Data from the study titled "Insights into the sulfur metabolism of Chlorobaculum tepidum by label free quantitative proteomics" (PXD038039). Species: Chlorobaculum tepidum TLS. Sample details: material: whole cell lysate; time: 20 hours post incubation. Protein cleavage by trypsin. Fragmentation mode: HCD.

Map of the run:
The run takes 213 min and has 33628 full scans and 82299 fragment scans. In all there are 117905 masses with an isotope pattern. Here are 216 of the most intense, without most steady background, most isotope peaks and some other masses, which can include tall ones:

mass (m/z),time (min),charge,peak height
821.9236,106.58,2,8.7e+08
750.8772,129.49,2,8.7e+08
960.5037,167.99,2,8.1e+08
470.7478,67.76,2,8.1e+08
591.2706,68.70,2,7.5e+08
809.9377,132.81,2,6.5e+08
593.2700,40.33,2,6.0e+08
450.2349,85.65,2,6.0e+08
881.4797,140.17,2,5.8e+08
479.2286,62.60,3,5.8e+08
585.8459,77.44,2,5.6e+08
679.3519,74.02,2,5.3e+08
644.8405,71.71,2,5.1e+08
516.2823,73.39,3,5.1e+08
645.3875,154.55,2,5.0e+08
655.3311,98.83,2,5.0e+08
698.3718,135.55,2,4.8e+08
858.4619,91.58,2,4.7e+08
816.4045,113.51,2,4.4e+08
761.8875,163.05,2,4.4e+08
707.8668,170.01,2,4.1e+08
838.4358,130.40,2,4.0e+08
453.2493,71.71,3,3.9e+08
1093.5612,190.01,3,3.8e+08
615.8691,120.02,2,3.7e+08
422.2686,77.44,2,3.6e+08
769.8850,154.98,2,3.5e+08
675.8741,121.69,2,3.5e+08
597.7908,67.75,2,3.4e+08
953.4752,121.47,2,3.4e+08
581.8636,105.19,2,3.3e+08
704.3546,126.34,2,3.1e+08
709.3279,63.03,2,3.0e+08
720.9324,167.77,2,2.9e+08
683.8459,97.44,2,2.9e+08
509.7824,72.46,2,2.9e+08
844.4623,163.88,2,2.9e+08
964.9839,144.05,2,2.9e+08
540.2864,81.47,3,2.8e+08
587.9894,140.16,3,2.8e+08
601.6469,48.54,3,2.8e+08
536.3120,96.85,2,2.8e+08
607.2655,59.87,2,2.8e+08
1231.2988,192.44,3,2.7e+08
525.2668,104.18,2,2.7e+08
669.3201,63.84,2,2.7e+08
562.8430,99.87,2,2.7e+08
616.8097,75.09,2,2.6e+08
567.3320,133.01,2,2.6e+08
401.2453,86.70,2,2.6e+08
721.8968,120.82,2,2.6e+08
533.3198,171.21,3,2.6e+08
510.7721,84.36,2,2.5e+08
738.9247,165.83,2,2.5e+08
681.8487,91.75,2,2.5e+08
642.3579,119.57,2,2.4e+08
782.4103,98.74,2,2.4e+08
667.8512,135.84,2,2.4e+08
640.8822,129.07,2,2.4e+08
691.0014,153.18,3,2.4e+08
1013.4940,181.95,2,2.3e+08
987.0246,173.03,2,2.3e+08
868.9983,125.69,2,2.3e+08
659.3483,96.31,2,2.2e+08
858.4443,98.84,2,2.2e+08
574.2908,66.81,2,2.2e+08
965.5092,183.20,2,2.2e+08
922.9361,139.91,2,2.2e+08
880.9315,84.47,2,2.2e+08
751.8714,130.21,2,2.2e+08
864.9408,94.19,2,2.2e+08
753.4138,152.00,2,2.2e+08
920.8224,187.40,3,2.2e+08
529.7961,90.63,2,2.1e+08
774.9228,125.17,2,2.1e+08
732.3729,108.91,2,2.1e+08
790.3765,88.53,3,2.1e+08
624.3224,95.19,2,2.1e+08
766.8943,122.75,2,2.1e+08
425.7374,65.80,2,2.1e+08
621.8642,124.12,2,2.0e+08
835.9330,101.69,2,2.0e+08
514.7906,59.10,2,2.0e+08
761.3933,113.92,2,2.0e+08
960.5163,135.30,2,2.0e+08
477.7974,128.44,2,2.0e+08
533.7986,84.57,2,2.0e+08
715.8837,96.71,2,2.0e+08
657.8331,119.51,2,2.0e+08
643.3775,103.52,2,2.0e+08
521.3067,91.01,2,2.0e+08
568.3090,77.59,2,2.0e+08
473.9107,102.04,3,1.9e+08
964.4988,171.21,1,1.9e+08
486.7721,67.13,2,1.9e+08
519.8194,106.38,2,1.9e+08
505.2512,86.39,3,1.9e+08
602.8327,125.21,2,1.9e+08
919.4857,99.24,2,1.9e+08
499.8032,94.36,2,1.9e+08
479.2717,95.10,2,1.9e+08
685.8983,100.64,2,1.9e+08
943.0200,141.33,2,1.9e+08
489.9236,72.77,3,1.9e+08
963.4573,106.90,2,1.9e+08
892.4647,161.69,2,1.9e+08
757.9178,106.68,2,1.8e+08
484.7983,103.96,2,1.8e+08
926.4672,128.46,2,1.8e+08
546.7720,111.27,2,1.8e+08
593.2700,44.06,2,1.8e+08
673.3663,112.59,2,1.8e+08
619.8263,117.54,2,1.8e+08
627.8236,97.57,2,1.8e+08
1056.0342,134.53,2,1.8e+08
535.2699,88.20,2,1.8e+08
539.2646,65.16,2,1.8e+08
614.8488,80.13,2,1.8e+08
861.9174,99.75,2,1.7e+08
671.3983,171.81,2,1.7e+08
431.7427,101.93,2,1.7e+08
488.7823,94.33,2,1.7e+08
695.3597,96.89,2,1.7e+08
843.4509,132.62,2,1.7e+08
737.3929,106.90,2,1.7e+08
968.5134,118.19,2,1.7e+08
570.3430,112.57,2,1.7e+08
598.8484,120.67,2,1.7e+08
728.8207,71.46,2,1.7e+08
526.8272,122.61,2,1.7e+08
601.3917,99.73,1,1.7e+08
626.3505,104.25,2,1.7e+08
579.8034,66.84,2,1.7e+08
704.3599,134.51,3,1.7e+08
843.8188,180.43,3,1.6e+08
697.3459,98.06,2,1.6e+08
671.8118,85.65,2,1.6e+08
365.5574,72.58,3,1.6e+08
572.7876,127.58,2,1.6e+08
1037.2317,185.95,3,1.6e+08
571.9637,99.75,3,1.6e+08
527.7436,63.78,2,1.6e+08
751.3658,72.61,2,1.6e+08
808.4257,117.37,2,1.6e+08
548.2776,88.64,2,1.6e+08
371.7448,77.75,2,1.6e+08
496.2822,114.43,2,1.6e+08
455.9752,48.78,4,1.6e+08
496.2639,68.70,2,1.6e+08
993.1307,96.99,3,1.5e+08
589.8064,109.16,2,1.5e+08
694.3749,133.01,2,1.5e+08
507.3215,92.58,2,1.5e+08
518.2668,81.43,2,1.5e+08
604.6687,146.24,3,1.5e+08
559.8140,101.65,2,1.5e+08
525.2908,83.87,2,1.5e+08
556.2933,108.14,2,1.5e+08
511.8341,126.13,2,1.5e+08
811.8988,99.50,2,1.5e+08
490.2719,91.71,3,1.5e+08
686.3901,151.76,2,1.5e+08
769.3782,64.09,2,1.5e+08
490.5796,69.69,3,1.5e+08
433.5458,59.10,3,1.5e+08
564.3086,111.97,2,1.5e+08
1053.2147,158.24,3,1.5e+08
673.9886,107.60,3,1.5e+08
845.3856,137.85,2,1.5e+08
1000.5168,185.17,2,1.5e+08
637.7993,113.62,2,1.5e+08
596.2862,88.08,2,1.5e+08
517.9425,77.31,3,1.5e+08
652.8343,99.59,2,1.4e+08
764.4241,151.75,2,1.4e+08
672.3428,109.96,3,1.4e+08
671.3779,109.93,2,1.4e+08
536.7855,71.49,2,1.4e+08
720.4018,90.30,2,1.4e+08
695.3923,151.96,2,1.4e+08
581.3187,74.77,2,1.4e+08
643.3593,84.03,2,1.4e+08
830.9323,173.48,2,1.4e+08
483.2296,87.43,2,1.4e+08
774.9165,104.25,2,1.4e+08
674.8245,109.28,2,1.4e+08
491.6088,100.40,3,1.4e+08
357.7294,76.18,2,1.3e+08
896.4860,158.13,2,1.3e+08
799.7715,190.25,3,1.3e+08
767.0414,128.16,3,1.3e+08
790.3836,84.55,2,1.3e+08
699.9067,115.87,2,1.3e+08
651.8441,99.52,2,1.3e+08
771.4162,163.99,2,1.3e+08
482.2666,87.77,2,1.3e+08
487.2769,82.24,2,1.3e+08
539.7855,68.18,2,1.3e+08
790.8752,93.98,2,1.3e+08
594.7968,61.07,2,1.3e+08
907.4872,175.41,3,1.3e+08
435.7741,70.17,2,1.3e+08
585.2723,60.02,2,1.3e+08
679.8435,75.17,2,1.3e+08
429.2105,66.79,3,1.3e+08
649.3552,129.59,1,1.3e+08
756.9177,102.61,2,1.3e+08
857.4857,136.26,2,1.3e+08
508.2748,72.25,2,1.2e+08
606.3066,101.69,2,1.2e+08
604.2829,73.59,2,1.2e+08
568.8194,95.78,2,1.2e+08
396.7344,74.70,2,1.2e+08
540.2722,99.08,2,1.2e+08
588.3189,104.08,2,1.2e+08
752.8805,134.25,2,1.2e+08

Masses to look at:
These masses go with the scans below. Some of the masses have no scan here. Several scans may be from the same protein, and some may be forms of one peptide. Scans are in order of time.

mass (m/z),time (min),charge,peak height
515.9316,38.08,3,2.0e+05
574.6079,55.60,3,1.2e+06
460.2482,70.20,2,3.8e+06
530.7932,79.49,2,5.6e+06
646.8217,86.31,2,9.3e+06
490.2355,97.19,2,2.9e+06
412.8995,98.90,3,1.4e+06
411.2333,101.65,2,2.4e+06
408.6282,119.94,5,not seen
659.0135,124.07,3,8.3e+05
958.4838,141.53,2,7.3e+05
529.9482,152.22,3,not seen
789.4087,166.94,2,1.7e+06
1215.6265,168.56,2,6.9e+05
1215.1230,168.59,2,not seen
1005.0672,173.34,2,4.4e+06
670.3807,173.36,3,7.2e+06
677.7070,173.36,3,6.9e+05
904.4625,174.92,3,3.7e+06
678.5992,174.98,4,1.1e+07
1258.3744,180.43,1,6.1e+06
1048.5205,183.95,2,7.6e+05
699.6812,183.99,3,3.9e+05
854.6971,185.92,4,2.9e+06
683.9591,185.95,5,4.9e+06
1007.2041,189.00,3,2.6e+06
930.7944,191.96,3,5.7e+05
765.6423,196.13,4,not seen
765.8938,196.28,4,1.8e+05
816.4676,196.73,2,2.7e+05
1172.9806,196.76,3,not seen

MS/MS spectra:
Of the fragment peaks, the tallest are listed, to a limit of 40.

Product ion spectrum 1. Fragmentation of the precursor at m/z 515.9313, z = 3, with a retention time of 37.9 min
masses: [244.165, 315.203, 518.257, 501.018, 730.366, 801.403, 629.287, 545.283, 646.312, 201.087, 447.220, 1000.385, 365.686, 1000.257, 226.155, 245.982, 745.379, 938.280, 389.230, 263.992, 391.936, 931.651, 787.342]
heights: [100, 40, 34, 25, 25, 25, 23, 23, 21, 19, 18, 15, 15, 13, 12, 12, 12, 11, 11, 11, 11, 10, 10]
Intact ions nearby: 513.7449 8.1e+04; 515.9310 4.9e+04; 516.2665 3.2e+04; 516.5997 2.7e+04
What each peak is:
| m/z | ion |
|---|---|
| 447.220 | y4 |
| 518.257 | y5 +A |
| 646.312 | y6 +Q |
| 745.379 | y7 +V |
| 545.283 | b4 |
| 730.366 | b6 +QG |
| 365.686 | b6²⁺ |
| 801.403 | b7 +A |
| 629.287 | y6-NH3 |
| 389.230 | a3 |
Plausible peptides: {"RM[Oxidation]IQQGAVQAGNEK": "90%"}
From: Tyrosine--tRNA ligase (tyrS, Q8KEW9)

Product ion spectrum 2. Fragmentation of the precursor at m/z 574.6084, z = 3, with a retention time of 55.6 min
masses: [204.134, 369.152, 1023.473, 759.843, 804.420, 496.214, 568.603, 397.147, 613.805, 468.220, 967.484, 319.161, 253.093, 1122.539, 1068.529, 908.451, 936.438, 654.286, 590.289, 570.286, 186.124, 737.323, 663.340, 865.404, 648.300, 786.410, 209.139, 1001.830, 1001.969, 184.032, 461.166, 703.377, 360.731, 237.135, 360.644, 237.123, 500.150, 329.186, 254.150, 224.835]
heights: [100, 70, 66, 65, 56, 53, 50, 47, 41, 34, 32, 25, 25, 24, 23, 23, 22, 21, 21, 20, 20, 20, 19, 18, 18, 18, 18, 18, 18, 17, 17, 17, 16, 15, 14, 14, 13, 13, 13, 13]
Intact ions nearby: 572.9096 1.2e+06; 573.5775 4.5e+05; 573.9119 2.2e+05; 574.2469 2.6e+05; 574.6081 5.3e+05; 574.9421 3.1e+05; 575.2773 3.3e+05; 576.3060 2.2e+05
What each peak is:
| m/z | ion |
|---|---|
| 204.134 | y2 +GK |
| 319.161 | y3 +D |
| 590.289 | y5 +RD |
| 703.377 | y6 +L |
| 804.420 | y7 +T |
| 967.484 | y8 +Y |
| 1068.529 | y9 +T |
| 570.286 | y10²⁺ +A |
| 613.805 | y11²⁺ +S |
| 663.340 | y12²⁺ +V |
| 397.147 | b4 |
| 496.214 | b5 +V |
| 654.286 | b7 +SA |
| 759.843 | b14²⁺ |
| 186.124 | y2-H2O |
| 786.410 | y7-H2O |
| 1122.539 | y10-NH3 |
| 737.323 | b8-H2O |
| 369.152 | a4 |
| 468.220 | a5 |
| 568.603 | prec-H2O³⁺ |
| 209.139 | internal-HV-CO |
| 237.135 | internal-HV |
| 253.093 | internal-DH |
Plausible peptides: {"GSDHVSATYTLRDDGK": "99%"}
From: Outer membrane lipoprotein Blc (blc, Q8KBG4)

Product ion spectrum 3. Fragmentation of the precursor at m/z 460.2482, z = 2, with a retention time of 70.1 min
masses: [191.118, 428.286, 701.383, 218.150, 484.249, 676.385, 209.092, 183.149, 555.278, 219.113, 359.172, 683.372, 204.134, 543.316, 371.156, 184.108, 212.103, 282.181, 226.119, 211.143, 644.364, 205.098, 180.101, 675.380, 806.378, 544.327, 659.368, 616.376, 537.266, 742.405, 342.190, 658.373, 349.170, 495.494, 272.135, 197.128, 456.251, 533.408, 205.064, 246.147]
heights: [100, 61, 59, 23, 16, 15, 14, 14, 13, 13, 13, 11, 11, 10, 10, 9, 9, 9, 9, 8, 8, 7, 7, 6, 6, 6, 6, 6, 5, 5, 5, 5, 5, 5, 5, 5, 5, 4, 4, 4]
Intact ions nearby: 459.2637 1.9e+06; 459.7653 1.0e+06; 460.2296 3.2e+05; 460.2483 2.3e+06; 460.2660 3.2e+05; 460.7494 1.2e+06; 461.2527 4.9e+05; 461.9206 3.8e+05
What each peak is:
| m/z | ion |
|---|---|
| 218.150 | y2 +AK |
| 428.286 | y4 +PI |
| 543.316 | y5 +D |
| 644.364 | y6 +T |
| 701.383 | y7 +G |
| 219.113 | b2 +AF |
| 683.372 | y7-H2O |
| 342.190 | y7-H2O²⁺ |
| 359.172 | b4-H2O |
| 191.118 | a2 |
| 183.149 | internal-PI-CO |
| 205.098 | internal-FG |
| 211.143 | internal-PI |
| 282.181 | internal-PIA |
| 371.156 | internal-GTDP |
Plausible peptides: {"AFGTDPIAK": "99%"}
From: ABC transporter, permease protein (CT0327, Q8KFJ9)

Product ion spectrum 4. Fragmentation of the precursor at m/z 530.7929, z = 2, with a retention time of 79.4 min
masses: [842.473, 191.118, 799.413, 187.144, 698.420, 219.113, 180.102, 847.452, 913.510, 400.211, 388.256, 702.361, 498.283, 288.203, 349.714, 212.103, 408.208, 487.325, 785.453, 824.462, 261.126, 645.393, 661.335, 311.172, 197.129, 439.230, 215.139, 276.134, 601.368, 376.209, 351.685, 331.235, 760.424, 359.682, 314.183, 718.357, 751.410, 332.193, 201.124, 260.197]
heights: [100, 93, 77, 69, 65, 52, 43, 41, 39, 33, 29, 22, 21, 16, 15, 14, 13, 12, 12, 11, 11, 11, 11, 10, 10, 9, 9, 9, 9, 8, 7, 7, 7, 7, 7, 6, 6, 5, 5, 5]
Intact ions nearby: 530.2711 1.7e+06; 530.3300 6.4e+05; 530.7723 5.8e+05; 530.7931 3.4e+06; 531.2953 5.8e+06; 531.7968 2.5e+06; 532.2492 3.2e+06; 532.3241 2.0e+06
What each peak is:
| m/z | ion |
|---|---|
| 260.197 | y2 +LK |
| 331.235 | y3 +A |
| 388.256 | y4 +G |
| 487.325 | y5 +V |
| 601.368 | y6 +N |
| 698.420 | y7 +P |
| 349.714 | y7²⁺ |
| 785.453 | y8 +S |
| 842.473 | y9 +G |
| 913.510 | y10 +A |
| 219.113 | b2 +FA |
| 276.134 | b3 +G |
| 824.462 | y9-H2O |
| 191.118 | a2 |
| 212.103 | internal-PN |
| 311.172 | internal-PNV |
| 439.230 | internal-PNVGA |
Plausible peptides: {"FAGSPNVGALK": "99%"}
From: Outer membrane lipoprotein Blc (blc, Q8KBG4)
Likely also present: TLSDISLQGK, 2+, precursor 531.30. Ions: b2 215.139, y3 332.193, y6 645.393, y7 760.424, y8 847.452

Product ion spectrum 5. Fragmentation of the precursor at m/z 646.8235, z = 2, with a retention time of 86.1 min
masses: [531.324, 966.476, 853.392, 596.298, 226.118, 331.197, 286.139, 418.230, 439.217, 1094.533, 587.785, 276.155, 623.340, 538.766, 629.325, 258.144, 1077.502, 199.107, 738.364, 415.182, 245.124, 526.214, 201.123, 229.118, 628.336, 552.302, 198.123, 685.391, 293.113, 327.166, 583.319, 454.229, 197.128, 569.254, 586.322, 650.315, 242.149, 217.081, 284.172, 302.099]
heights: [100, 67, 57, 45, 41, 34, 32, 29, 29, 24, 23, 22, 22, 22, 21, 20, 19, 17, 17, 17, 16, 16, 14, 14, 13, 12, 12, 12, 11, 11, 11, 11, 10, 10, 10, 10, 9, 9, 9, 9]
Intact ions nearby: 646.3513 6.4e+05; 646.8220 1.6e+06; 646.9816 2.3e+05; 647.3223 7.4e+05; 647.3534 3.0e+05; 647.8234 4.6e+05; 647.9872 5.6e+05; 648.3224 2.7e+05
What each peak is:
| m/z | ion |
|---|---|
| 276.155 | y2 +EK |
| 439.217 | y3 +Y |
| 552.302 | y4 +L |
| 623.340 | y5 +A |
| 738.364 | y6 +D |
| 853.392 | y7 +D |
| 966.476 | y8 +I |
| 1094.533 | y9 +Q |
| 596.298 | y10²⁺ +P |
| 199.107 | b2 +TP |
| 327.166 | b3 +Q |
| 258.144 | y2-H2O |
| 1077.502 | y9-NH3 |
| 538.766 | y9-H2O²⁺ |
| 587.785 | y10-NH3²⁺ |
| 198.123 | internal-PQ-CO |
| 201.123 | internal-ID-CO |
| 226.118 | internal-PQ |
| 229.118 | internal-ID |
| 242.149 | internal-QI |
| 293.113 | internal-YE |
| 302.099 | internal-DDA |
| 415.182 | internal-IDDA |
| 454.229 | internal-PQID |
| 569.254 | internal-PQIDD |
Plausible peptides: {"TPQIDDALYEK": "99%"}
From: Outer membrane lipoprotein Blc (blc, Q8KBG4)

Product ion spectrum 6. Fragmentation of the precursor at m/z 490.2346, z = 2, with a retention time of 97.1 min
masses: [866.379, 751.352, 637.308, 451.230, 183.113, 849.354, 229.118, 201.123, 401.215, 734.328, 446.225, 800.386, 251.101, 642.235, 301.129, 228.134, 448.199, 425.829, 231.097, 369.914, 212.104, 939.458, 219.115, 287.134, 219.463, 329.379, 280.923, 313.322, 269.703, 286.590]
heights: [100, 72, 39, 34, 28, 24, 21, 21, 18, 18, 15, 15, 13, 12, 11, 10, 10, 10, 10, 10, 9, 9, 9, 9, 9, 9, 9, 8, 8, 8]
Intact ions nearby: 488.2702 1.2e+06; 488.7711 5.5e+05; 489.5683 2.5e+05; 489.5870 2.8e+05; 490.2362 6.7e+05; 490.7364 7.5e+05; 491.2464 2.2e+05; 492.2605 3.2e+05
What each peak is:
| m/z | ion |
|---|---|
| 451.230 | y3 +FER |
| 637.308 | y4 +W |
| 751.352 | y5 +N |
| 866.379 | y6 +D |
| 229.118 | b2 +ID |
| 287.134 | y2-NH3 |
| 734.328 | y5-NH3 |
| 849.354 | y6-NH3 |
| 201.123 | a2 |
| 301.129 | internal-NW |
| 448.199 | internal-NWF |
Plausible peptides: {"IDNWFER": "99%"}
From: Outer membrane lipoprotein Blc (blc, Q8KBG4)

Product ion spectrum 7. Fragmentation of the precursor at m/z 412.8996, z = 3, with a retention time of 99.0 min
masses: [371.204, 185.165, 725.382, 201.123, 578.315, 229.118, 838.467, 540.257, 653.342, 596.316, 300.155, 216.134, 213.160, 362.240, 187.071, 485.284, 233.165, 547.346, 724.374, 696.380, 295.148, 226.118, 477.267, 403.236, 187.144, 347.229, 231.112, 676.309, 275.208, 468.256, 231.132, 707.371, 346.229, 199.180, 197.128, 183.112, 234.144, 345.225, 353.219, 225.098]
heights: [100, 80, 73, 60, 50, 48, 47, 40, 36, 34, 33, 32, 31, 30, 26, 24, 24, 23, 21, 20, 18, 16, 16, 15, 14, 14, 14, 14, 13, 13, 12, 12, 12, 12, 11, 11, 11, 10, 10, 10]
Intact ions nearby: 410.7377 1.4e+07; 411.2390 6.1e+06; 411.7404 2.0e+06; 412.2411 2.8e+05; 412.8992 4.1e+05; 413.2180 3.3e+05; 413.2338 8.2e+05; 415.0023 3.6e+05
What each peak is:
| m/z | ion |
|---|---|
| 275.208 | y2 +KK |
| 362.240 | y3 +S |
| 477.267 | y4 +D |
| 578.315 | y5 +T |
| 725.382 | y6 +F |
| 838.467 | y7 +L |
| 187.071 | b2 +AD |
| 300.155 | b3 +L |
| 707.371 | y6-H2O |
Plausible peptides: {"ADLVLFTDSKK": "99%"}
From: Shikimate kinase (aroK, Q8KCL0)

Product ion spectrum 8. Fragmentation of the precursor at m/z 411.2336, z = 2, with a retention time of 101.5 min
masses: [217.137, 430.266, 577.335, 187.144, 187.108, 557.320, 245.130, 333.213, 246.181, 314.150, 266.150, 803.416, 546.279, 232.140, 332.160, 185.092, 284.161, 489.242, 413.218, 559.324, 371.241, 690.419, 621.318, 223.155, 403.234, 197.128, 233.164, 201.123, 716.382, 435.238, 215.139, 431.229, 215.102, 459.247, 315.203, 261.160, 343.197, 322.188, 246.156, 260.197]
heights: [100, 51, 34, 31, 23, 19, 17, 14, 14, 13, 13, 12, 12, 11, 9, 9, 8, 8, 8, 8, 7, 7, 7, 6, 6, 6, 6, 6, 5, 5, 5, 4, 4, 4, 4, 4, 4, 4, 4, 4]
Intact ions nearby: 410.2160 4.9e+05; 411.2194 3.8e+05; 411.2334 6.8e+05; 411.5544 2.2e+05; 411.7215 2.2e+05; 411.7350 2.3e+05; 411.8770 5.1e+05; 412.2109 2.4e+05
What each peak is:
| m/z | ion |
|---|---|
| 246.181 | y2 +VK |
| 333.213 | y3 +S |
| 430.266 | y4 +P |
| 577.335 | y5 +F |
| 690.419 | y6 +I |
| 245.130 | b2 +MI |
| 315.203 | y3-H2O |
| 559.324 | y5-H2O |
| 217.137 | a2 |
| 185.092 | internal-PS |
| 187.108 | internal-SV |
| 233.164 | internal-IF-CO |
| 261.160 | internal-IF |
| 266.150 | internal-PSV-H2O |
| 284.161 | internal-PSV |
| 314.150 | internal-FPS-H2O |
| 332.160 | internal-FPS |
| 431.229 | internal-FPSV |
Plausible peptides: {"MIFPSVK": "99%"}
From: Tyrosine--tRNA ligase (tyrS, Q8KEW9)
Likely also present: TLDVSGISFHR, 3+, precursor 411.22. Ions: b2 215.139, y3 459.247, y4 546.279, y6 716.382, y7 803.416

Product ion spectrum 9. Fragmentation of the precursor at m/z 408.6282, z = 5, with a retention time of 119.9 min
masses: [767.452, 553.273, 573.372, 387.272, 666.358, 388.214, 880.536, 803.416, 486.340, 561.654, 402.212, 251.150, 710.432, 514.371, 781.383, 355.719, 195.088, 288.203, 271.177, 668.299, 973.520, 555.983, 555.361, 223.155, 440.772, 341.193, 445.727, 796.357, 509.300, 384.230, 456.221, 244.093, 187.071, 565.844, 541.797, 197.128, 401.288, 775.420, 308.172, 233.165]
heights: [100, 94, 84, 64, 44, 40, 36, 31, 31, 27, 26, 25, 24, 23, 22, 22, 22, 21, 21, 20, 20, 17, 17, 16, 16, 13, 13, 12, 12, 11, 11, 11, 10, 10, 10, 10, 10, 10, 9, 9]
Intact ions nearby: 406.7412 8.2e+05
What each peak is:
| m/z | ion |
|---|---|
| 288.203 | y2 +LR |
| 387.272 | y3 +V |
| 486.340 | y4 +V |
| 573.372 | y5 +S |
| 710.432 | y6 +H |
| 355.719 | y6²⁺ |
| 767.452 | y7 +G |
| 384.230 | y7²⁺ |
| 880.536 | y8 +L |
| 440.772 | y8²⁺ |
| 509.300 | y9²⁺ +H |
| 565.844 | y10²⁺ +L |
| 561.654 | y15³⁺ |
| 271.177 | y2-NH3 |
| 555.361 | y5-H2O |
| 187.071 | internal-AD |
| 195.088 | internal-GH |
| 223.155 | internal-LH-CO |
| 244.093 | internal-GAD |
| 251.150 | internal-LH |
| 308.172 | internal-HLG |
| 341.193 | internal-PSR |
| 456.221 | internal-DPSR |
| 553.273 | internal-PSRPD |
| 666.358 | internal-PSRPDL |
Plausible peptides: {"LGADPSRPDLHLGHSVVLR": "99%"}
From: Tyrosine--tRNA ligase (tyrS, Q8KEW9)

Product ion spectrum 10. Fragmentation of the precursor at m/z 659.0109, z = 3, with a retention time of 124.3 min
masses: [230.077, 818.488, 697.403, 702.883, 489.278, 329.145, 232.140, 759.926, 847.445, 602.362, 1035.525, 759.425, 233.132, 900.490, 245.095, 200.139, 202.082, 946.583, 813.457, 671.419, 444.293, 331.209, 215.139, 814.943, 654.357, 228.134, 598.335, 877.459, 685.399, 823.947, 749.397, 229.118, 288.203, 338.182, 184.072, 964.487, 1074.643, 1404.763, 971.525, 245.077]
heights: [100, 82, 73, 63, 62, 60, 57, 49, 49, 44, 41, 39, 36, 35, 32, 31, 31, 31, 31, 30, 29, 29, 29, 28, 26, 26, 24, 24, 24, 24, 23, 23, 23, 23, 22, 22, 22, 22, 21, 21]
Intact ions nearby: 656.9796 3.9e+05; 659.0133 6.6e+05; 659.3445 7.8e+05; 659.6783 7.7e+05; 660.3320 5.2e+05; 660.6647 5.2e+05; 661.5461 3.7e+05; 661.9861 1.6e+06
What each peak is:
| m/z | ion |
|---|---|
| 232.140 | y2 +GR |
| 331.209 | y3 +V |
| 444.293 | y4 +L |
| 671.419 | y6 +NL |
| 818.488 | y7 +F |
| 946.583 | y8 +K |
| 1074.643 | y9 +Q |
| 1404.763 | y13 |
| 702.883 | y13²⁺ |
| 759.425 | y14²⁺ +L |
| 823.947 | y15²⁺ +E |
| 230.077 | b2 +ND |
| 329.145 | b3 +V |
| 814.943 | y15-H2O²⁺ |
| 202.082 | a2 |
| 200.139 | internal-NL-CO |
| 228.134 | internal-NL |
| 229.118 | internal-VE |
| 759.926 | y14²⁺+i |
Plausible peptides: {"NDVELGGTDQKFNLLVGR": "99%"}
From: Tyrosine--tRNA ligase (tyrS, Q8KEW9)
Likely also present: VTHLFVPM[Oxidation]ASGAM[Oxidation]ISGIGR, 3+, precursor 659.34. Ions: b3 338.182, y5 489.278, b5 598.335, y6 602.362, b6 697.403, y7 749.397, y9 877.459, y10 964.487, y11 1035.525

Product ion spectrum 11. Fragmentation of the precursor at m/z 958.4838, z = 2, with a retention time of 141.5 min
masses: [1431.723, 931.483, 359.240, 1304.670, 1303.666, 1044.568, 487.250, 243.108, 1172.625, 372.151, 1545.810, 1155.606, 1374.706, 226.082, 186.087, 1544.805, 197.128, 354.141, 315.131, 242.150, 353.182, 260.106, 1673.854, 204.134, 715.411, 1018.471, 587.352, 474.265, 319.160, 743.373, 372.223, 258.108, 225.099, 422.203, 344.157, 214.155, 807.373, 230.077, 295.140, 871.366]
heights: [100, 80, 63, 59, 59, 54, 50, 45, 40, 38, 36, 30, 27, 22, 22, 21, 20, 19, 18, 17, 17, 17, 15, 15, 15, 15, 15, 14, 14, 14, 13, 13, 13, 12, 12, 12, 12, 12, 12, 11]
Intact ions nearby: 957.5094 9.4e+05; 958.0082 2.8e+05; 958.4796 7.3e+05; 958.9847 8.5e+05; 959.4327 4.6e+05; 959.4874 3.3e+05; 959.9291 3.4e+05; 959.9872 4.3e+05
What each peak is:
| m/z | ion |
|---|---|
| 359.240 | y3 +ALR |
| 474.265 | y4 +D |
| 587.352 | y5 +I |
| 715.411 | y6 +Q |
| 931.483 | y8 +SE |
| 1044.568 | y9 +I |
| 1172.625 | y10 +Q |
| 1303.666 | y11 +M |
| 1374.706 | y12 +A |
| 1431.723 | y13 +G |
| 1544.805 | y14 +L |
| 1673.854 | y15 +E |
| 243.108 | b3 +NGA |
| 372.151 | b4 +E |
| 1155.606 | y10-NH3 |
| 225.099 | b3-H2O |
| 226.082 | b3-NH3 |
| 354.141 | b4-H2O |
| 344.157 | a4 |
| 214.155 | internal-QI-CO |
| 242.150 | internal-QI |
| 258.108 | internal-EQ |
| 260.106 | internal-MQ |
| 1304.670 | y11+i |
| 1545.810 | y14+i |
Plausible peptides: {"NGAELGAMQISEQIDALR": "99%"}
From: ABC transporter, permease protein (CT0327, Q8KFJ9)

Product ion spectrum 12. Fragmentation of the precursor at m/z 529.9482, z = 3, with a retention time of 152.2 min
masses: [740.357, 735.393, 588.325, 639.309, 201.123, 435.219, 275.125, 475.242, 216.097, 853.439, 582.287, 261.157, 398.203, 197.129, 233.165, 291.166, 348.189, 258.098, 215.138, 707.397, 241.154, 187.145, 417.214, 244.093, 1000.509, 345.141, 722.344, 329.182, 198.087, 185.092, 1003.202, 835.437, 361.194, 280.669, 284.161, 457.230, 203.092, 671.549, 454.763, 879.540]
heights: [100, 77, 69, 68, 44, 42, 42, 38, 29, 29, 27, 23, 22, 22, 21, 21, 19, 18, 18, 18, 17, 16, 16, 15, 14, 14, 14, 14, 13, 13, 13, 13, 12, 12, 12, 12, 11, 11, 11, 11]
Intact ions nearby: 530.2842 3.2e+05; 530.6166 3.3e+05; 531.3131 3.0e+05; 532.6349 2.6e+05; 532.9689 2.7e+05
What each peak is:
| m/z | ion |
|---|---|
| 291.166 | y3 +SGK |
| 348.189 | y4 +G |
| 435.219 | y5 +S |
| 582.287 | y6 +F |
| 639.309 | y7 +G |
| 740.357 | y8 +T |
| 853.439 | y9 +L |
| 1000.509 | y10 +F |
| 275.125 | b2 +HH |
| 475.242 | b4 +SL |
| 588.325 | b5 +I |
| 735.393 | b6 +F |
| 722.344 | y8-H2O |
| 835.437 | y9-H2O |
| 457.230 | b4-H2O |
| 707.397 | a6 |
| 187.145 | internal-LT-CO |
| 197.129 | internal-LT-H2O |
| 201.123 | internal-SL |
| 215.138 | internal-LT |
Plausible peptides: {"HHSLIFLTGFSGSGK": "99%"}
From: Shikimate kinase (aroK, Q8KCL0)

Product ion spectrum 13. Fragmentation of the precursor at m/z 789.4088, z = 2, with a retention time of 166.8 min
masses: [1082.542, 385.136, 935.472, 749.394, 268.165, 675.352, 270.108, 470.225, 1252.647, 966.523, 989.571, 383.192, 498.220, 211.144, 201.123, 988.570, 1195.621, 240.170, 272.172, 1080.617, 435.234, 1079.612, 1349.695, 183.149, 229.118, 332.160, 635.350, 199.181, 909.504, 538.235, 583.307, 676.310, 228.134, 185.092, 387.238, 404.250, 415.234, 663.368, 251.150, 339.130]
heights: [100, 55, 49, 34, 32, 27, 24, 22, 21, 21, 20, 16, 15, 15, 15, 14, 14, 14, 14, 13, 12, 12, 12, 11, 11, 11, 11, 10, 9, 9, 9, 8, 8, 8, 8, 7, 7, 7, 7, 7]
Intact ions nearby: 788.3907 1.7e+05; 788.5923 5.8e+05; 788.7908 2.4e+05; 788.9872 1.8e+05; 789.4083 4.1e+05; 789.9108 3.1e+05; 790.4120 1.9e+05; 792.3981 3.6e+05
What each peak is:
| m/z | ion |
|---|---|
| 272.172 | y2 +PR |
| 435.234 | y3 +Y |
| 635.350 | y5 +SI |
| 749.394 | y6 +N |
| 935.472 | y7 +W |
| 1082.542 | y8 +F |
| 1195.621 | y9 +I |
| 1252.647 | y10 +G |
| 1349.695 | y11 +P |
| 675.352 | y11²⁺ |
| 229.118 | b2 +LD |
| 383.192 | b4 +PG |
| 201.123 | a2 |
| 268.165 | internal-PGI |
| 270.108 | internal-DPG |
| 415.234 | internal-PGIF |
Plausible peptides: {"LDPGIFWNSIYPR": "99%"}
From: ABC transporter, permease protein (CT0327, Q8KFJ9)

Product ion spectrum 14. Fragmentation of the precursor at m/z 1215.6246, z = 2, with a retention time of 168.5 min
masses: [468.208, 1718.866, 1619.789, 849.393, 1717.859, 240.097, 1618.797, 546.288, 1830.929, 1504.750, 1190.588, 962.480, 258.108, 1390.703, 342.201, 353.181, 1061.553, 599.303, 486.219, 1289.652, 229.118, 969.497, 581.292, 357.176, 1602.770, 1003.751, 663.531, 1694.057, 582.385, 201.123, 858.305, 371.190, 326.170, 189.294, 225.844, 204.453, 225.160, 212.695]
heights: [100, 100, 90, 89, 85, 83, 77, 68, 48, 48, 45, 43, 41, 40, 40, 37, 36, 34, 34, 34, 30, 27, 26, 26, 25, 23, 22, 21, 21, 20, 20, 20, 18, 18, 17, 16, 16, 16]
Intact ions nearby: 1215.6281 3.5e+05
What each peak is:
| m/z | ion |
|---|---|
| 546.288 | y4 |
| 849.393 | y7 +STD |
| 962.480 | y8 +I |
| 1061.553 | y9 +V |
| 1190.588 | y10 +E |
| 1289.652 | y11 +V |
| 1390.703 | y12 +T |
| 1504.750 | y13 +N |
| 1618.797 | y14 +N |
| 1717.859 | y15 +V |
| 1830.929 | y16 +I |
| 258.108 | b2 +EQ |
| 371.190 | b3 +L |
| 486.219 | b4 +D |
| 599.303 | b5 +I |
| 240.097 | b2-H2O |
| 353.181 | b3-H2O |
| 468.208 | b4-H2O |
| 581.292 | b5-H2O |
| 201.123 | internal-TV |
| 229.118 | internal-LD |
| 342.201 | internal-LDI |
| 357.176 | internal-QLD |
| 1619.789 | y14+i |
| 1718.866 | y15+i |
Plausible peptides: {"EQLDIIVNNTVEVISTDELER via the M+1 peak": "99%"}
From: Tyrosine--tRNA ligase (tyrS, Q8KEW9)

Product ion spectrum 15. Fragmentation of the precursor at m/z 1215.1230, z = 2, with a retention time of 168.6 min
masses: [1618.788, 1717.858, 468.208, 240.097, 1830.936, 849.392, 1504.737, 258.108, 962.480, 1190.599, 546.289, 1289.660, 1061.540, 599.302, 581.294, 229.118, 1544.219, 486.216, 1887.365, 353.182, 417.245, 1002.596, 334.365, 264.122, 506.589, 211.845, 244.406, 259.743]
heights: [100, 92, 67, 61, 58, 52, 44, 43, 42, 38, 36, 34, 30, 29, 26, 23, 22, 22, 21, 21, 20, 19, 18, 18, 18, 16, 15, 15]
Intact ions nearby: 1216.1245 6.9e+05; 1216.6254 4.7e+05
What each peak is:
| m/z | ion |
|---|---|
| 417.245 | y3 +LER |
| 546.289 | y4 +E |
| 849.392 | y7 +STD |
| 962.480 | y8 +I |
| 1061.540 | y9 +V |
| 1190.599 | y10 +E |
| 1289.660 | y11 +V |
| 1504.737 | y13 +NT |
| 1618.788 | y14 +N |
| 1717.858 | y15 +V |
| 1830.936 | y16 +I |
| 258.108 | b2 +EQ |
| 486.216 | b4 +LD |
| 599.302 | b5 +I |
| 240.097 | b2-H2O |
| 353.182 | b3-H2O |
| 468.208 | b4-H2O |
| 581.294 | b5-H2O |
| 229.118 | internal-LD |
Plausible peptides: {"EQLDIIVNNTVEVISTDELER": "99%"}
From: Tyrosine--tRNA ligase (tyrS, Q8KEW9)

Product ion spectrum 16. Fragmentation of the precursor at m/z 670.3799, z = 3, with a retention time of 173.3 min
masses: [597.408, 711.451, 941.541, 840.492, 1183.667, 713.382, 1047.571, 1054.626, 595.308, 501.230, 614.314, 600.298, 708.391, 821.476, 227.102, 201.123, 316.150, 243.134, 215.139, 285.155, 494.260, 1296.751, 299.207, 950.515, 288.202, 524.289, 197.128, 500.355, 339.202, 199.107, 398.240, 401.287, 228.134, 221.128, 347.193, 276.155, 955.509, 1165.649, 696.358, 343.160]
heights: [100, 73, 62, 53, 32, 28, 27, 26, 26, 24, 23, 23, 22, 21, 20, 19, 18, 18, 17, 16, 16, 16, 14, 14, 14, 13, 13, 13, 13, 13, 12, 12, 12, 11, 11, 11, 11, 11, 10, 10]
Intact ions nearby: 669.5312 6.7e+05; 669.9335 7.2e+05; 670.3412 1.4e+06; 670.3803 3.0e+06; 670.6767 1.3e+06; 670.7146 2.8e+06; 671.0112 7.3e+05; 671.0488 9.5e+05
What each peak is:
| m/z | ion |
|---|---|
| 288.202 | y2 +IR |
| 401.287 | y3 +I |
| 500.355 | y4 +V |
| 597.408 | y5 +P |
| 299.207 | y5²⁺ |
| 711.451 | y6 +N |
| 840.492 | y7 +E |
| 941.541 | y8 +T |
| 1054.626 | y9 +L |
| 1183.667 | y10 +E |
| 1296.751 | y11 +I |
| 201.123 | b2 +IS |
| 316.150 | b3 +D |
| 614.314 | b6 +INA |
| 713.382 | b7 +V |
| 955.509 | b9 +IE |
| 1165.649 | y10-H2O |
| 696.358 | b7-NH3 |
| 197.128 | internal-PV |
| 215.139 | internal-LT |
| 228.134 | internal-IN |
| 243.134 | internal-IE |
| 285.155 | internal-NAV |
| 343.160 | internal-DIN |
| 398.240 | internal-INAV |
Plausible peptides: {"ISDINAVIELTENPVIIR": "99%"}
From: Tyrosine--tRNA ligase (tyrS, Q8KEW9)

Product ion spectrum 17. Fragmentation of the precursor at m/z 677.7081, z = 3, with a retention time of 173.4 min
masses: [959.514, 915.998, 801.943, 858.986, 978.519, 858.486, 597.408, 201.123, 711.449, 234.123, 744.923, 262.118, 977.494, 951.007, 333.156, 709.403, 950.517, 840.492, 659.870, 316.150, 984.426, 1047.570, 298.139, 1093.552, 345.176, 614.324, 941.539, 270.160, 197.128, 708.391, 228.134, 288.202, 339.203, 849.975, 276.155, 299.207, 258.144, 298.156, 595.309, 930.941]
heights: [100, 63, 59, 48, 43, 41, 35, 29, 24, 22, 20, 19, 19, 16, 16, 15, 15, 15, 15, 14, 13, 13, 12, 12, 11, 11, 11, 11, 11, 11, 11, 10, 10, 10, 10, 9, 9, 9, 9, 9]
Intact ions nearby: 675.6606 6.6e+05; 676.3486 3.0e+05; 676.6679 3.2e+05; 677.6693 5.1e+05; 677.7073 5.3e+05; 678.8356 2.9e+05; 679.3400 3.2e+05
Compared with scan 16, this peptide measures about 21.98 Da heavier. Recurring here: scan 16's b2, b3, y2, y5, y5²⁺, y6, y7 and y8. Moved by the same mass: that scan's b9 to 977.494.
What each peak is:
| m/z | ion |
|---|---|
| 288.202 | y2 +IR |
| 597.408 | y5 +PVI |
| 299.207 | y5²⁺ |
| 711.449 | y6 +N |
| 840.492 | y7 +E |
| 941.539 | y8 +T |
| 659.870 | y11²⁺ +IE[Cation:Na]L |
| 709.403 | y12²⁺ +V |
| 744.923 | y13²⁺ +A |
| 801.943 | y14²⁺ +N |
| 858.486 | y15²⁺ +I |
| 915.998 | y16²⁺ +D |
| 959.514 | y17²⁺ +S |
| 201.123 | b2 +IS |
| 316.150 | b3 +D |
| 977.494 | b9 |
| 849.975 | y15-NH3²⁺ |
| 950.517 | y17-H2O²⁺ |
| 951.007 | y17-NH3²⁺ |
| 298.139 | b3-H2O |
| 197.128 | internal-PV |
| 228.134 | internal-IN |
| 858.986 | y15²⁺+i |
Plausible peptides: {"ISDINAVIELTENPVIIR + a sodium ion in place of a proton (+21.982 Da) (site open)": "90%"}
From: Tyrosine--tRNA ligase (tyrS, Q8KEW9)

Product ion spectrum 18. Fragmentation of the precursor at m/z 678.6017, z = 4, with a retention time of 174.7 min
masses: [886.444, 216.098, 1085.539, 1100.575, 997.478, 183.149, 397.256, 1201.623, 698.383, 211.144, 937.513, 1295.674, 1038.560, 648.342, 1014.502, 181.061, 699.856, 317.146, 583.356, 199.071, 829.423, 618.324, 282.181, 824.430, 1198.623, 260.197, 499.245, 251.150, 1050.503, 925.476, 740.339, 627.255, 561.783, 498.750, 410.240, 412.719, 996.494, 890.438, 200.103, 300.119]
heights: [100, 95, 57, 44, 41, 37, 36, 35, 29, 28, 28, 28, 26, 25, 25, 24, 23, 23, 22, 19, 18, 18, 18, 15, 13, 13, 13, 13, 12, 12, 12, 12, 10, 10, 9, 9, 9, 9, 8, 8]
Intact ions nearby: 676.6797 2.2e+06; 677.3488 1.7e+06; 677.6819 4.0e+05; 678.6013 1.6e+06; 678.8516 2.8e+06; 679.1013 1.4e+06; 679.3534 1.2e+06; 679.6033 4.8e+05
What each peak is:
| m/z | ion |
|---|---|
| 260.197 | y2 +LK |
| 397.256 | y3 +H |
| 583.356 | y5 +SV |
| 698.383 | y6 +D |
| 829.423 | y7 +M |
| 886.444 | y8 +G |
| 1014.502 | y9 +Q |
| 1085.539 | y10 +A |
| 1198.623 | y11 +L |
| 1295.674 | y12 +P |
| 648.342 | y12²⁺ |
| 216.098 | b2 +SQ |
| 317.146 | b3 +T |
| 996.494 | y9-H2O |
| 997.478 | y9-NH3 |
| 498.750 | y9-H2O²⁺ |
| 499.245 | y9-NH3²⁺ |
| 199.071 | b2-NH3 |
| 300.119 | b3-NH3 |
| 561.783 | b10-H2O²⁺ |
| 618.324 | b11-H2O²⁺ |
| 699.856 | b12-H2O²⁺ |
| 183.149 | internal-PI-CO |
| 200.103 | internal-AQ |
| 211.144 | internal-PI |
| 251.150 | internal-IH |
| 282.181 | internal-PLA |
| 410.240 | internal-PLAQ |
Plausible peptides: {"SQTPISIHEFLYPLAQGMDSVHLK": "99%"}
From: Tyrosine--tRNA ligase (tyrS, Q8KEW9)

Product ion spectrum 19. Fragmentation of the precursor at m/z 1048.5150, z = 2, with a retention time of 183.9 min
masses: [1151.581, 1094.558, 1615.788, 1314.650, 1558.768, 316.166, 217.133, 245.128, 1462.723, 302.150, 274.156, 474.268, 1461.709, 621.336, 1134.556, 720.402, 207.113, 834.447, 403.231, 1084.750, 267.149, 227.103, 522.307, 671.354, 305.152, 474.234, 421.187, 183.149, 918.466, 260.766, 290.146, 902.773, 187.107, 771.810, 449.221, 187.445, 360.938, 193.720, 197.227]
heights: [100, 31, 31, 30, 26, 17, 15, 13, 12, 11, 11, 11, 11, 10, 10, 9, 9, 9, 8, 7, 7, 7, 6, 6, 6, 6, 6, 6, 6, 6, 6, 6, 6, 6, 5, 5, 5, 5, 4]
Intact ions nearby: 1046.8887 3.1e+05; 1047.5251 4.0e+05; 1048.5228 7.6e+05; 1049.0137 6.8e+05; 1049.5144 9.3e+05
What each peak is:
| m/z | ion |
|---|---|
| 290.146 | y2 +DR |
| 403.231 | y3 +L |
| 474.268 | y4 +A |
| 621.336 | y5 +F |
| 720.402 | y6 +V |
| 834.447 | y7 +N |
| 1094.558 | y9 +PY |
| 1151.581 | y10 +G |
| 1314.650 | y11 +Y |
| 1461.709 | y12 +F |
| 1558.768 | y13 +P |
| 1615.788 | y14 +G |
| 187.107 | b2 +VS |
| 1134.556 | y10-NH3 |
| 316.166 | b3-H2O |
| 217.133 | internal-PF-CO |
| 245.128 | internal-PF |
| 302.150 | internal-FGP |
| 449.221 | internal-FFGP |
| 474.234 | internal-PYNV |
| 1462.723 | y12+i |
Plausible peptides: {"VSFFGPFYGPYNVFALDR": "99%"}
From: Outer membrane lipoprotein Blc (blc, Q8KBG4)

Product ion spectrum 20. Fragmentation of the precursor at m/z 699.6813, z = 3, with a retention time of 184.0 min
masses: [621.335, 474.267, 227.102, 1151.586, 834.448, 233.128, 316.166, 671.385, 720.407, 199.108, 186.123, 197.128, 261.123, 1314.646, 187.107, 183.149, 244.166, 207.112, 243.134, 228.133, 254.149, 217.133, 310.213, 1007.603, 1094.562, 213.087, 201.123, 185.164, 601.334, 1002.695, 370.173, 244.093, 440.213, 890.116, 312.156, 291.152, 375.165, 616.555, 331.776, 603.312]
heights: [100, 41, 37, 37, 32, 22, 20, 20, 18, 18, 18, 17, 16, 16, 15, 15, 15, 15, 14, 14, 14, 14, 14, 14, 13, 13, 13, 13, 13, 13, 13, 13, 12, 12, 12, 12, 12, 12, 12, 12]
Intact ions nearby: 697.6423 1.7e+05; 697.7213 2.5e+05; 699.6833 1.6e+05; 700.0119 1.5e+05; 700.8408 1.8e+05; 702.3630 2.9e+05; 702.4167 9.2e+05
What each peak is:
| m/z | ion |
|---|---|
| 474.267 | y4 |
| 621.335 | y5 +F |
| 720.407 | y6 +V |
| 834.448 | y7 +N |
| 1094.562 | y9 +PY |
| 1151.586 | y10 +G |
| 1314.646 | y11 +Y |
| 187.107 | b2 +VS |
| 316.166 | b3-H2O |
| 375.165 | internal-PYN |
Plausible peptides: {"VSFFGPFYGPYNVFALDR via the M+1 peak": "90%"}
From: Outer membrane lipoprotein Blc (blc, Q8KBG4)

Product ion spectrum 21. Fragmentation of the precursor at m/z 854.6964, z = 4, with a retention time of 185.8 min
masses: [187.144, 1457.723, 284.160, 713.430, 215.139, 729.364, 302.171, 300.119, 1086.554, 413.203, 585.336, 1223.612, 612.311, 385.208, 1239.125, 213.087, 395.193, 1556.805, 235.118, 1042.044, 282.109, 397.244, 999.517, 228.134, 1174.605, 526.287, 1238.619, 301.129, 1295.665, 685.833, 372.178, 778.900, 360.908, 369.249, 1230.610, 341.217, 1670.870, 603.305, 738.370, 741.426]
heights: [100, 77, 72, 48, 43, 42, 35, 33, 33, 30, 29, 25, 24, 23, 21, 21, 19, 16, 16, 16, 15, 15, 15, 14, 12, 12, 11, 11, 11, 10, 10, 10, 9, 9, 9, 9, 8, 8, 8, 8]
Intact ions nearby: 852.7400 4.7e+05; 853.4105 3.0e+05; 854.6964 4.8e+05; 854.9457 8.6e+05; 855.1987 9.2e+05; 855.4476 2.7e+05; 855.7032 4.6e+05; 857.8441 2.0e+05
What each peak is:
| m/z | ion |
|---|---|
| 585.336 | y5 |
| 713.430 | y6 +K |
| 999.517 | y9 +GND |
| 1086.554 | y10 +S |
| 1223.612 | y11 +H |
| 612.311 | y11²⁺ |
| 1457.723 | y13 +PH |
| 729.364 | y13²⁺ |
| 1556.805 | y14 +V |
| 778.900 | y14²⁺ |
| 1042.044 | y18²⁺ |
| 1238.619 | y21²⁺ +ETY |
| 215.139 | b2 +TL |
| 302.171 | b3 +S |
| 603.305 | y11-H2O²⁺ |
| 284.160 | b3-H2O |
| 397.244 | b4-H2O |
| 187.144 | a2 |
| 213.087 | internal-PD |
| 228.134 | internal-NL |
| 235.118 | internal-PH |
| 282.109 | internal-PDS-H2O |
| 300.119 | internal-PDS |
| 301.129 | internal-WN |
| 341.217 | internal-NLL |
| 372.178 | internal-PHH |
| 413.203 | internal-SIPD |
| 526.287 | internal-PDSLI |
| 1239.125 | y21²⁺+i |
Plausible peptides: {"TLSIPDSLIETYWNLLVPHHSGNDKPIAER": "90%"}
From: Tyrosine--tRNA ligase (tyrS, Q8KEW9)

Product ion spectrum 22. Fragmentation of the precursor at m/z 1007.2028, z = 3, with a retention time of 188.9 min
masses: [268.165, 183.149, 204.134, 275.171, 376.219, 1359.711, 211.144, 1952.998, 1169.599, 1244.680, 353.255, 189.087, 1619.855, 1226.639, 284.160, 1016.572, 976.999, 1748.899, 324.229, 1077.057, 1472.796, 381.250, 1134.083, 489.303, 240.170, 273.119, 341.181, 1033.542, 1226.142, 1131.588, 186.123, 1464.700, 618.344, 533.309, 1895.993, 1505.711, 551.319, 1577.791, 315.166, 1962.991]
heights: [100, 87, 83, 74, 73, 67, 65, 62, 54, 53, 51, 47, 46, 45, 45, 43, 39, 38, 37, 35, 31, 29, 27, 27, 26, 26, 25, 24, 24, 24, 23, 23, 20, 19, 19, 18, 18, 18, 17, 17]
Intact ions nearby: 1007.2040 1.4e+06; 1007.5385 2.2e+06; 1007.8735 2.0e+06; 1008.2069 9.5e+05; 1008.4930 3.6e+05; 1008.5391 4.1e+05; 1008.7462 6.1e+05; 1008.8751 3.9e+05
What each peak is:
| m/z | ion |
|---|---|
| 204.134 | y2 +GK |
| 275.171 | y3 +A |
| 376.219 | y4 +T |
| 489.303 | y5 +L |
| 618.344 | y6 +E |
| 1016.572 | y9 +REI |
| 1131.588 | y10 +D |
| 1244.680 | y11 +L |
| 1359.711 | y12 +D |
| 1472.796 | y13 +I |
| 1619.855 | y14 +F |
| 1748.899 | y15 +E |
| 1952.998 | y17 +GF |
| 976.999 | y17²⁺ |
| 1033.542 | y18²⁺ +L |
| 1077.057 | y19²⁺ +S |
| 1134.083 | y20²⁺ +N |
| 1169.599 | y21²⁺ +A |
| 1226.142 | y22²⁺ +L |
| 189.087 | b2 +ST |
| 186.123 | y2-H2O |
| 284.160 | b3-H2O |
| 341.181 | b4-H2O |
| 551.319 | b6-H2O |
| 183.149 | internal-PL-CO |
| 211.144 | internal-PL |
| 268.165 | internal-IGP |
| 273.119 | internal-ANS |
| 315.166 | internal-NSL |
| 324.229 | internal-PLL |
| 381.250 | internal-IGPL |
| 1226.639 | y22²⁺+i |
Plausible peptides: {"STIGPLLANSLGFEFIDLDREIELTAGK": "99%"}
From: Shikimate kinase (aroK, Q8KCL0)

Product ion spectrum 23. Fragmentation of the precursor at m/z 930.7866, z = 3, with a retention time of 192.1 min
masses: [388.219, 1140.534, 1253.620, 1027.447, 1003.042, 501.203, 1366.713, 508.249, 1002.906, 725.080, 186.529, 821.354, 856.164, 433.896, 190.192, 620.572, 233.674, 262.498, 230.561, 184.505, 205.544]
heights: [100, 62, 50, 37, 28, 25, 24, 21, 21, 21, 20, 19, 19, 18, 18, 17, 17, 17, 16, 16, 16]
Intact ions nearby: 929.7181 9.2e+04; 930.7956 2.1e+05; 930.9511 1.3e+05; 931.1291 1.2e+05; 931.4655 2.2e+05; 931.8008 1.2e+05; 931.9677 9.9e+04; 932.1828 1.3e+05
What each peak is:
| m/z | ion |
|---|---|
| 388.219 | y4 |
| 1027.447 | b9 |
| 1140.534 | b10 +I |
| 1253.620 | b11 +L |
| 1366.713 | b12 +I |
Plausible peptides: {"EFQDLGHEAILIIGDFTAM[Oxidation]IGDPSGK": "60%", "none of these": "40%"}
From: Tyrosine--tRNA ligase (tyrS, Q8KEW9), if the peptide is right

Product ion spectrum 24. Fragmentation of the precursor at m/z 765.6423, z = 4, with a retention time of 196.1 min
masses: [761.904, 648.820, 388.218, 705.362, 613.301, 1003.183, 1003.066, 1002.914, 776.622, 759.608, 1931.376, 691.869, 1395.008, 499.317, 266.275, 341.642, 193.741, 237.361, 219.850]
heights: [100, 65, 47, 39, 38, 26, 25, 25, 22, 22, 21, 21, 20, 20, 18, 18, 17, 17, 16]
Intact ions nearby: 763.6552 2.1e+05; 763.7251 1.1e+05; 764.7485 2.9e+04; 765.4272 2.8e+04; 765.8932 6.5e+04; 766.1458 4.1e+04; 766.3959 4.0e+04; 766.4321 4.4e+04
What each peak is:
| m/z | ion |
|---|---|
| 388.218 | y4 |
| 613.301 | b10²⁺ |
| 648.820 | b11²⁺ +A |
| 705.362 | b12²⁺ +I |
| 761.904 | b13²⁺ +L |
Plausible peptides: {"LREFQDLGHEAILIIGDFTAM[Oxidation]IGDPSGK": "60%", "none of these": "40%"}
From: Tyrosine--tRNA ligase (tyrS, Q8KEW9), if the peptide is right

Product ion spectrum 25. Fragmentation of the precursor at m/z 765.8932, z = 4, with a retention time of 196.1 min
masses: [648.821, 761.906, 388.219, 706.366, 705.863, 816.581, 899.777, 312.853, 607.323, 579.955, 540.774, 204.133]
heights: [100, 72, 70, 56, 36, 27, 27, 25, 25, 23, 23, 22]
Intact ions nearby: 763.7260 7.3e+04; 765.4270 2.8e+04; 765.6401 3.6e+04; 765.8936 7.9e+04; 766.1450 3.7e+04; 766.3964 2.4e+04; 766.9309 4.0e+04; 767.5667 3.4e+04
What each peak is:
| m/z | ion |
|---|---|
| 204.133 | y2 +GK |
| 388.219 | y4 +PS |
| 648.821 | b11²⁺ |
| 761.906 | b13²⁺ +IL |
Plausible peptides: {"LREFQDLGHEAILIIGDFTAM[Oxidation]IGDPSGK via the M+1 peak": "60%", "none of these": "40%"}
From: Tyrosine--tRNA ligase (tyrS, Q8KEW9), if the peptide is right

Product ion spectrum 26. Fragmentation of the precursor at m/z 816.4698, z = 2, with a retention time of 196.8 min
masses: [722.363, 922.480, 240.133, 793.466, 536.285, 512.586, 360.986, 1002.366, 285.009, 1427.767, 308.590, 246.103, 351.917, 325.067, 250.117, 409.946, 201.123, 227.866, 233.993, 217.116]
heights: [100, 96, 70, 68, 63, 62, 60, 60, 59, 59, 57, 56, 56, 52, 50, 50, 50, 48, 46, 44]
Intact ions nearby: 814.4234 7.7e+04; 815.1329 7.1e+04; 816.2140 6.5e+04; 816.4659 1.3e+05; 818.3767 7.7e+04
What each peak is: -
Plausible peptides: no confident match

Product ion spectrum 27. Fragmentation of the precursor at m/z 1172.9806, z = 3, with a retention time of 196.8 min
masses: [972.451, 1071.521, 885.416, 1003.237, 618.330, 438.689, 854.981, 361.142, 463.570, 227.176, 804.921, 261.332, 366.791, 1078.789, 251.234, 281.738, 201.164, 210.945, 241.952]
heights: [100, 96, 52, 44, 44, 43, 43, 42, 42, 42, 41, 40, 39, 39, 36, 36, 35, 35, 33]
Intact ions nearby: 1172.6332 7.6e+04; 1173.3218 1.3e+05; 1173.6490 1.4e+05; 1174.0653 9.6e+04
What each peak is:
| m/z | ion |
|---|---|
| 885.416 | y8 |
| 972.451 | y9 +S |
| 1071.521 | y10 +V |
| 227.176 | b2 +LL |
Plausible peptides: {"LLPM[Oxidation]DFVVSFLKAPVFAIIITLVSSFNGFSAR via the M+1 peak": "55%", "none of these": "45%"}
From: ABC transporter, permease protein (CT0327, Q8KFJ9), if the peptide is right

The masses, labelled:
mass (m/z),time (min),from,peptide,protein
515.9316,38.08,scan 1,RM[Oxidation]IQQGAVQAGNEK,tyrS
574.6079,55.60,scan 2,GSDHVSATYTLRDDGK,blc
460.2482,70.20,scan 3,AFGTDPIAK,"ABC transporter, permease protein (Q8KFJ9)"
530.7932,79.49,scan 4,FAGSPNVGALK,blc
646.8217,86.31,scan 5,TPQIDDALYEK,blc
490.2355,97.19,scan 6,IDNWFER,blc
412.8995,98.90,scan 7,ADLVLFTDSKK,aroK
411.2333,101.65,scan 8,MIFPSVK,tyrS
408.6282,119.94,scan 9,LGADPSRPDLHLGHSVVLR,tyrS
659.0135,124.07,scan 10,NDVELGGTDQKFNLLVGR,tyrS
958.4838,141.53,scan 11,NGAELGAMQISEQIDALR,"ABC transporter, permease protein (Q8KFJ9)"
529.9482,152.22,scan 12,HHSLIFLTGFSGSGK,aroK
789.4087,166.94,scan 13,LDPGIFWNSIYPR,"ABC transporter, permease protein (Q8KFJ9)"
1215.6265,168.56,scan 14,EQLDIIVNNTVEVISTDELER via the M+1 peak,tyrS
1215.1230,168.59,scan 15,EQLDIIVNNTVEVISTDELER,tyrS
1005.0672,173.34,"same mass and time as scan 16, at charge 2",ISDINAVIELTENPVIIR,tyrS
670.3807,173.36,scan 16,ISDINAVIELTENPVIIR,tyrS
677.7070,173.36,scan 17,ISDINAVIELTENPVIIR with a sodium ion in place of a proton (+21.982 Da); the site is not settled,tyrS
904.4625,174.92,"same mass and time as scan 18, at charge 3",SQTPISIHEFLYPLAQGMDSVHLK,tyrS
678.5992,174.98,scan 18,SQTPISIHEFLYPLAQGMDSVHLK,tyrS
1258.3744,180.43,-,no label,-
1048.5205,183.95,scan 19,VSFFGPFYGPYNVFALDR,blc
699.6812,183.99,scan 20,VSFFGPFYGPYNVFALDR via the M+1 peak,blc
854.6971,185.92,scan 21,TLSIPDSLIETYWNLLVPHHSGNDKPIAER,tyrS
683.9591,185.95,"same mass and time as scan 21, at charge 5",TLSIPDSLIETYWNLLVPHHSGNDKPIAER,tyrS
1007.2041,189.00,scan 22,STIGPLLANSLGFEFIDLDREIELTAGK,aroK
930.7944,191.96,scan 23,EFQDLGHEAILIIGDFTAM[Oxidation]IGDPSGK (uncertain),"tyrS, if the peptide is right"
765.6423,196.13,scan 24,LREFQDLGHEAILIIGDFTAM[Oxidation]IGDPSGK (uncertain),"tyrS, if the peptide is right"
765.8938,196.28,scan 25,LREFQDLGHEAILIIGDFTAM[Oxidation]IGDPSGK via the M+1 peak (uncertain),"tyrS, if the peptide is right"
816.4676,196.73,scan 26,no label,-
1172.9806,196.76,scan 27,LLPM[Oxidation]DFVVSFLKAPVFAIIITLVSSFNGFSAR via the M+1 peak (uncertain),"ABC transporter, permease protein (Q8KFJ9), if the peptide is right"

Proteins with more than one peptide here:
- Scans 1, 8, 9, 10, 14, 15, 16, 17, 18 and 21: 8 peptides of Tyrosine--tRNA ligase (tyrS, Q8KEW9). These scans cover residues 1-28, 44-62, 164-205, 254-283 and 359-390 of its 406 residues. Scans 23, 24 and 25 may belong here too.
- Scans 2, 4, 5, 6, 19 and 20: 5 peptides of Outer membrane lipoprotein Blc (blc, Q8KBG4). These scans cover residues 46-68, 92-120 and 142-152 of its 172 residues.
- Scans 3, 11 and 13: 3 peptides of ABC transporter, permease protein (CT0327, Q8KFJ9). These scans cover residues 107-133 and 171-183 of its 252 residues. Scan 27 may belong here too.
- Scans 7, 12 and 22: 3 peptides of Shikimate kinase (aroK, Q8KCL0). These scans cover residues 3-45 and 154-164 of its 191 residues.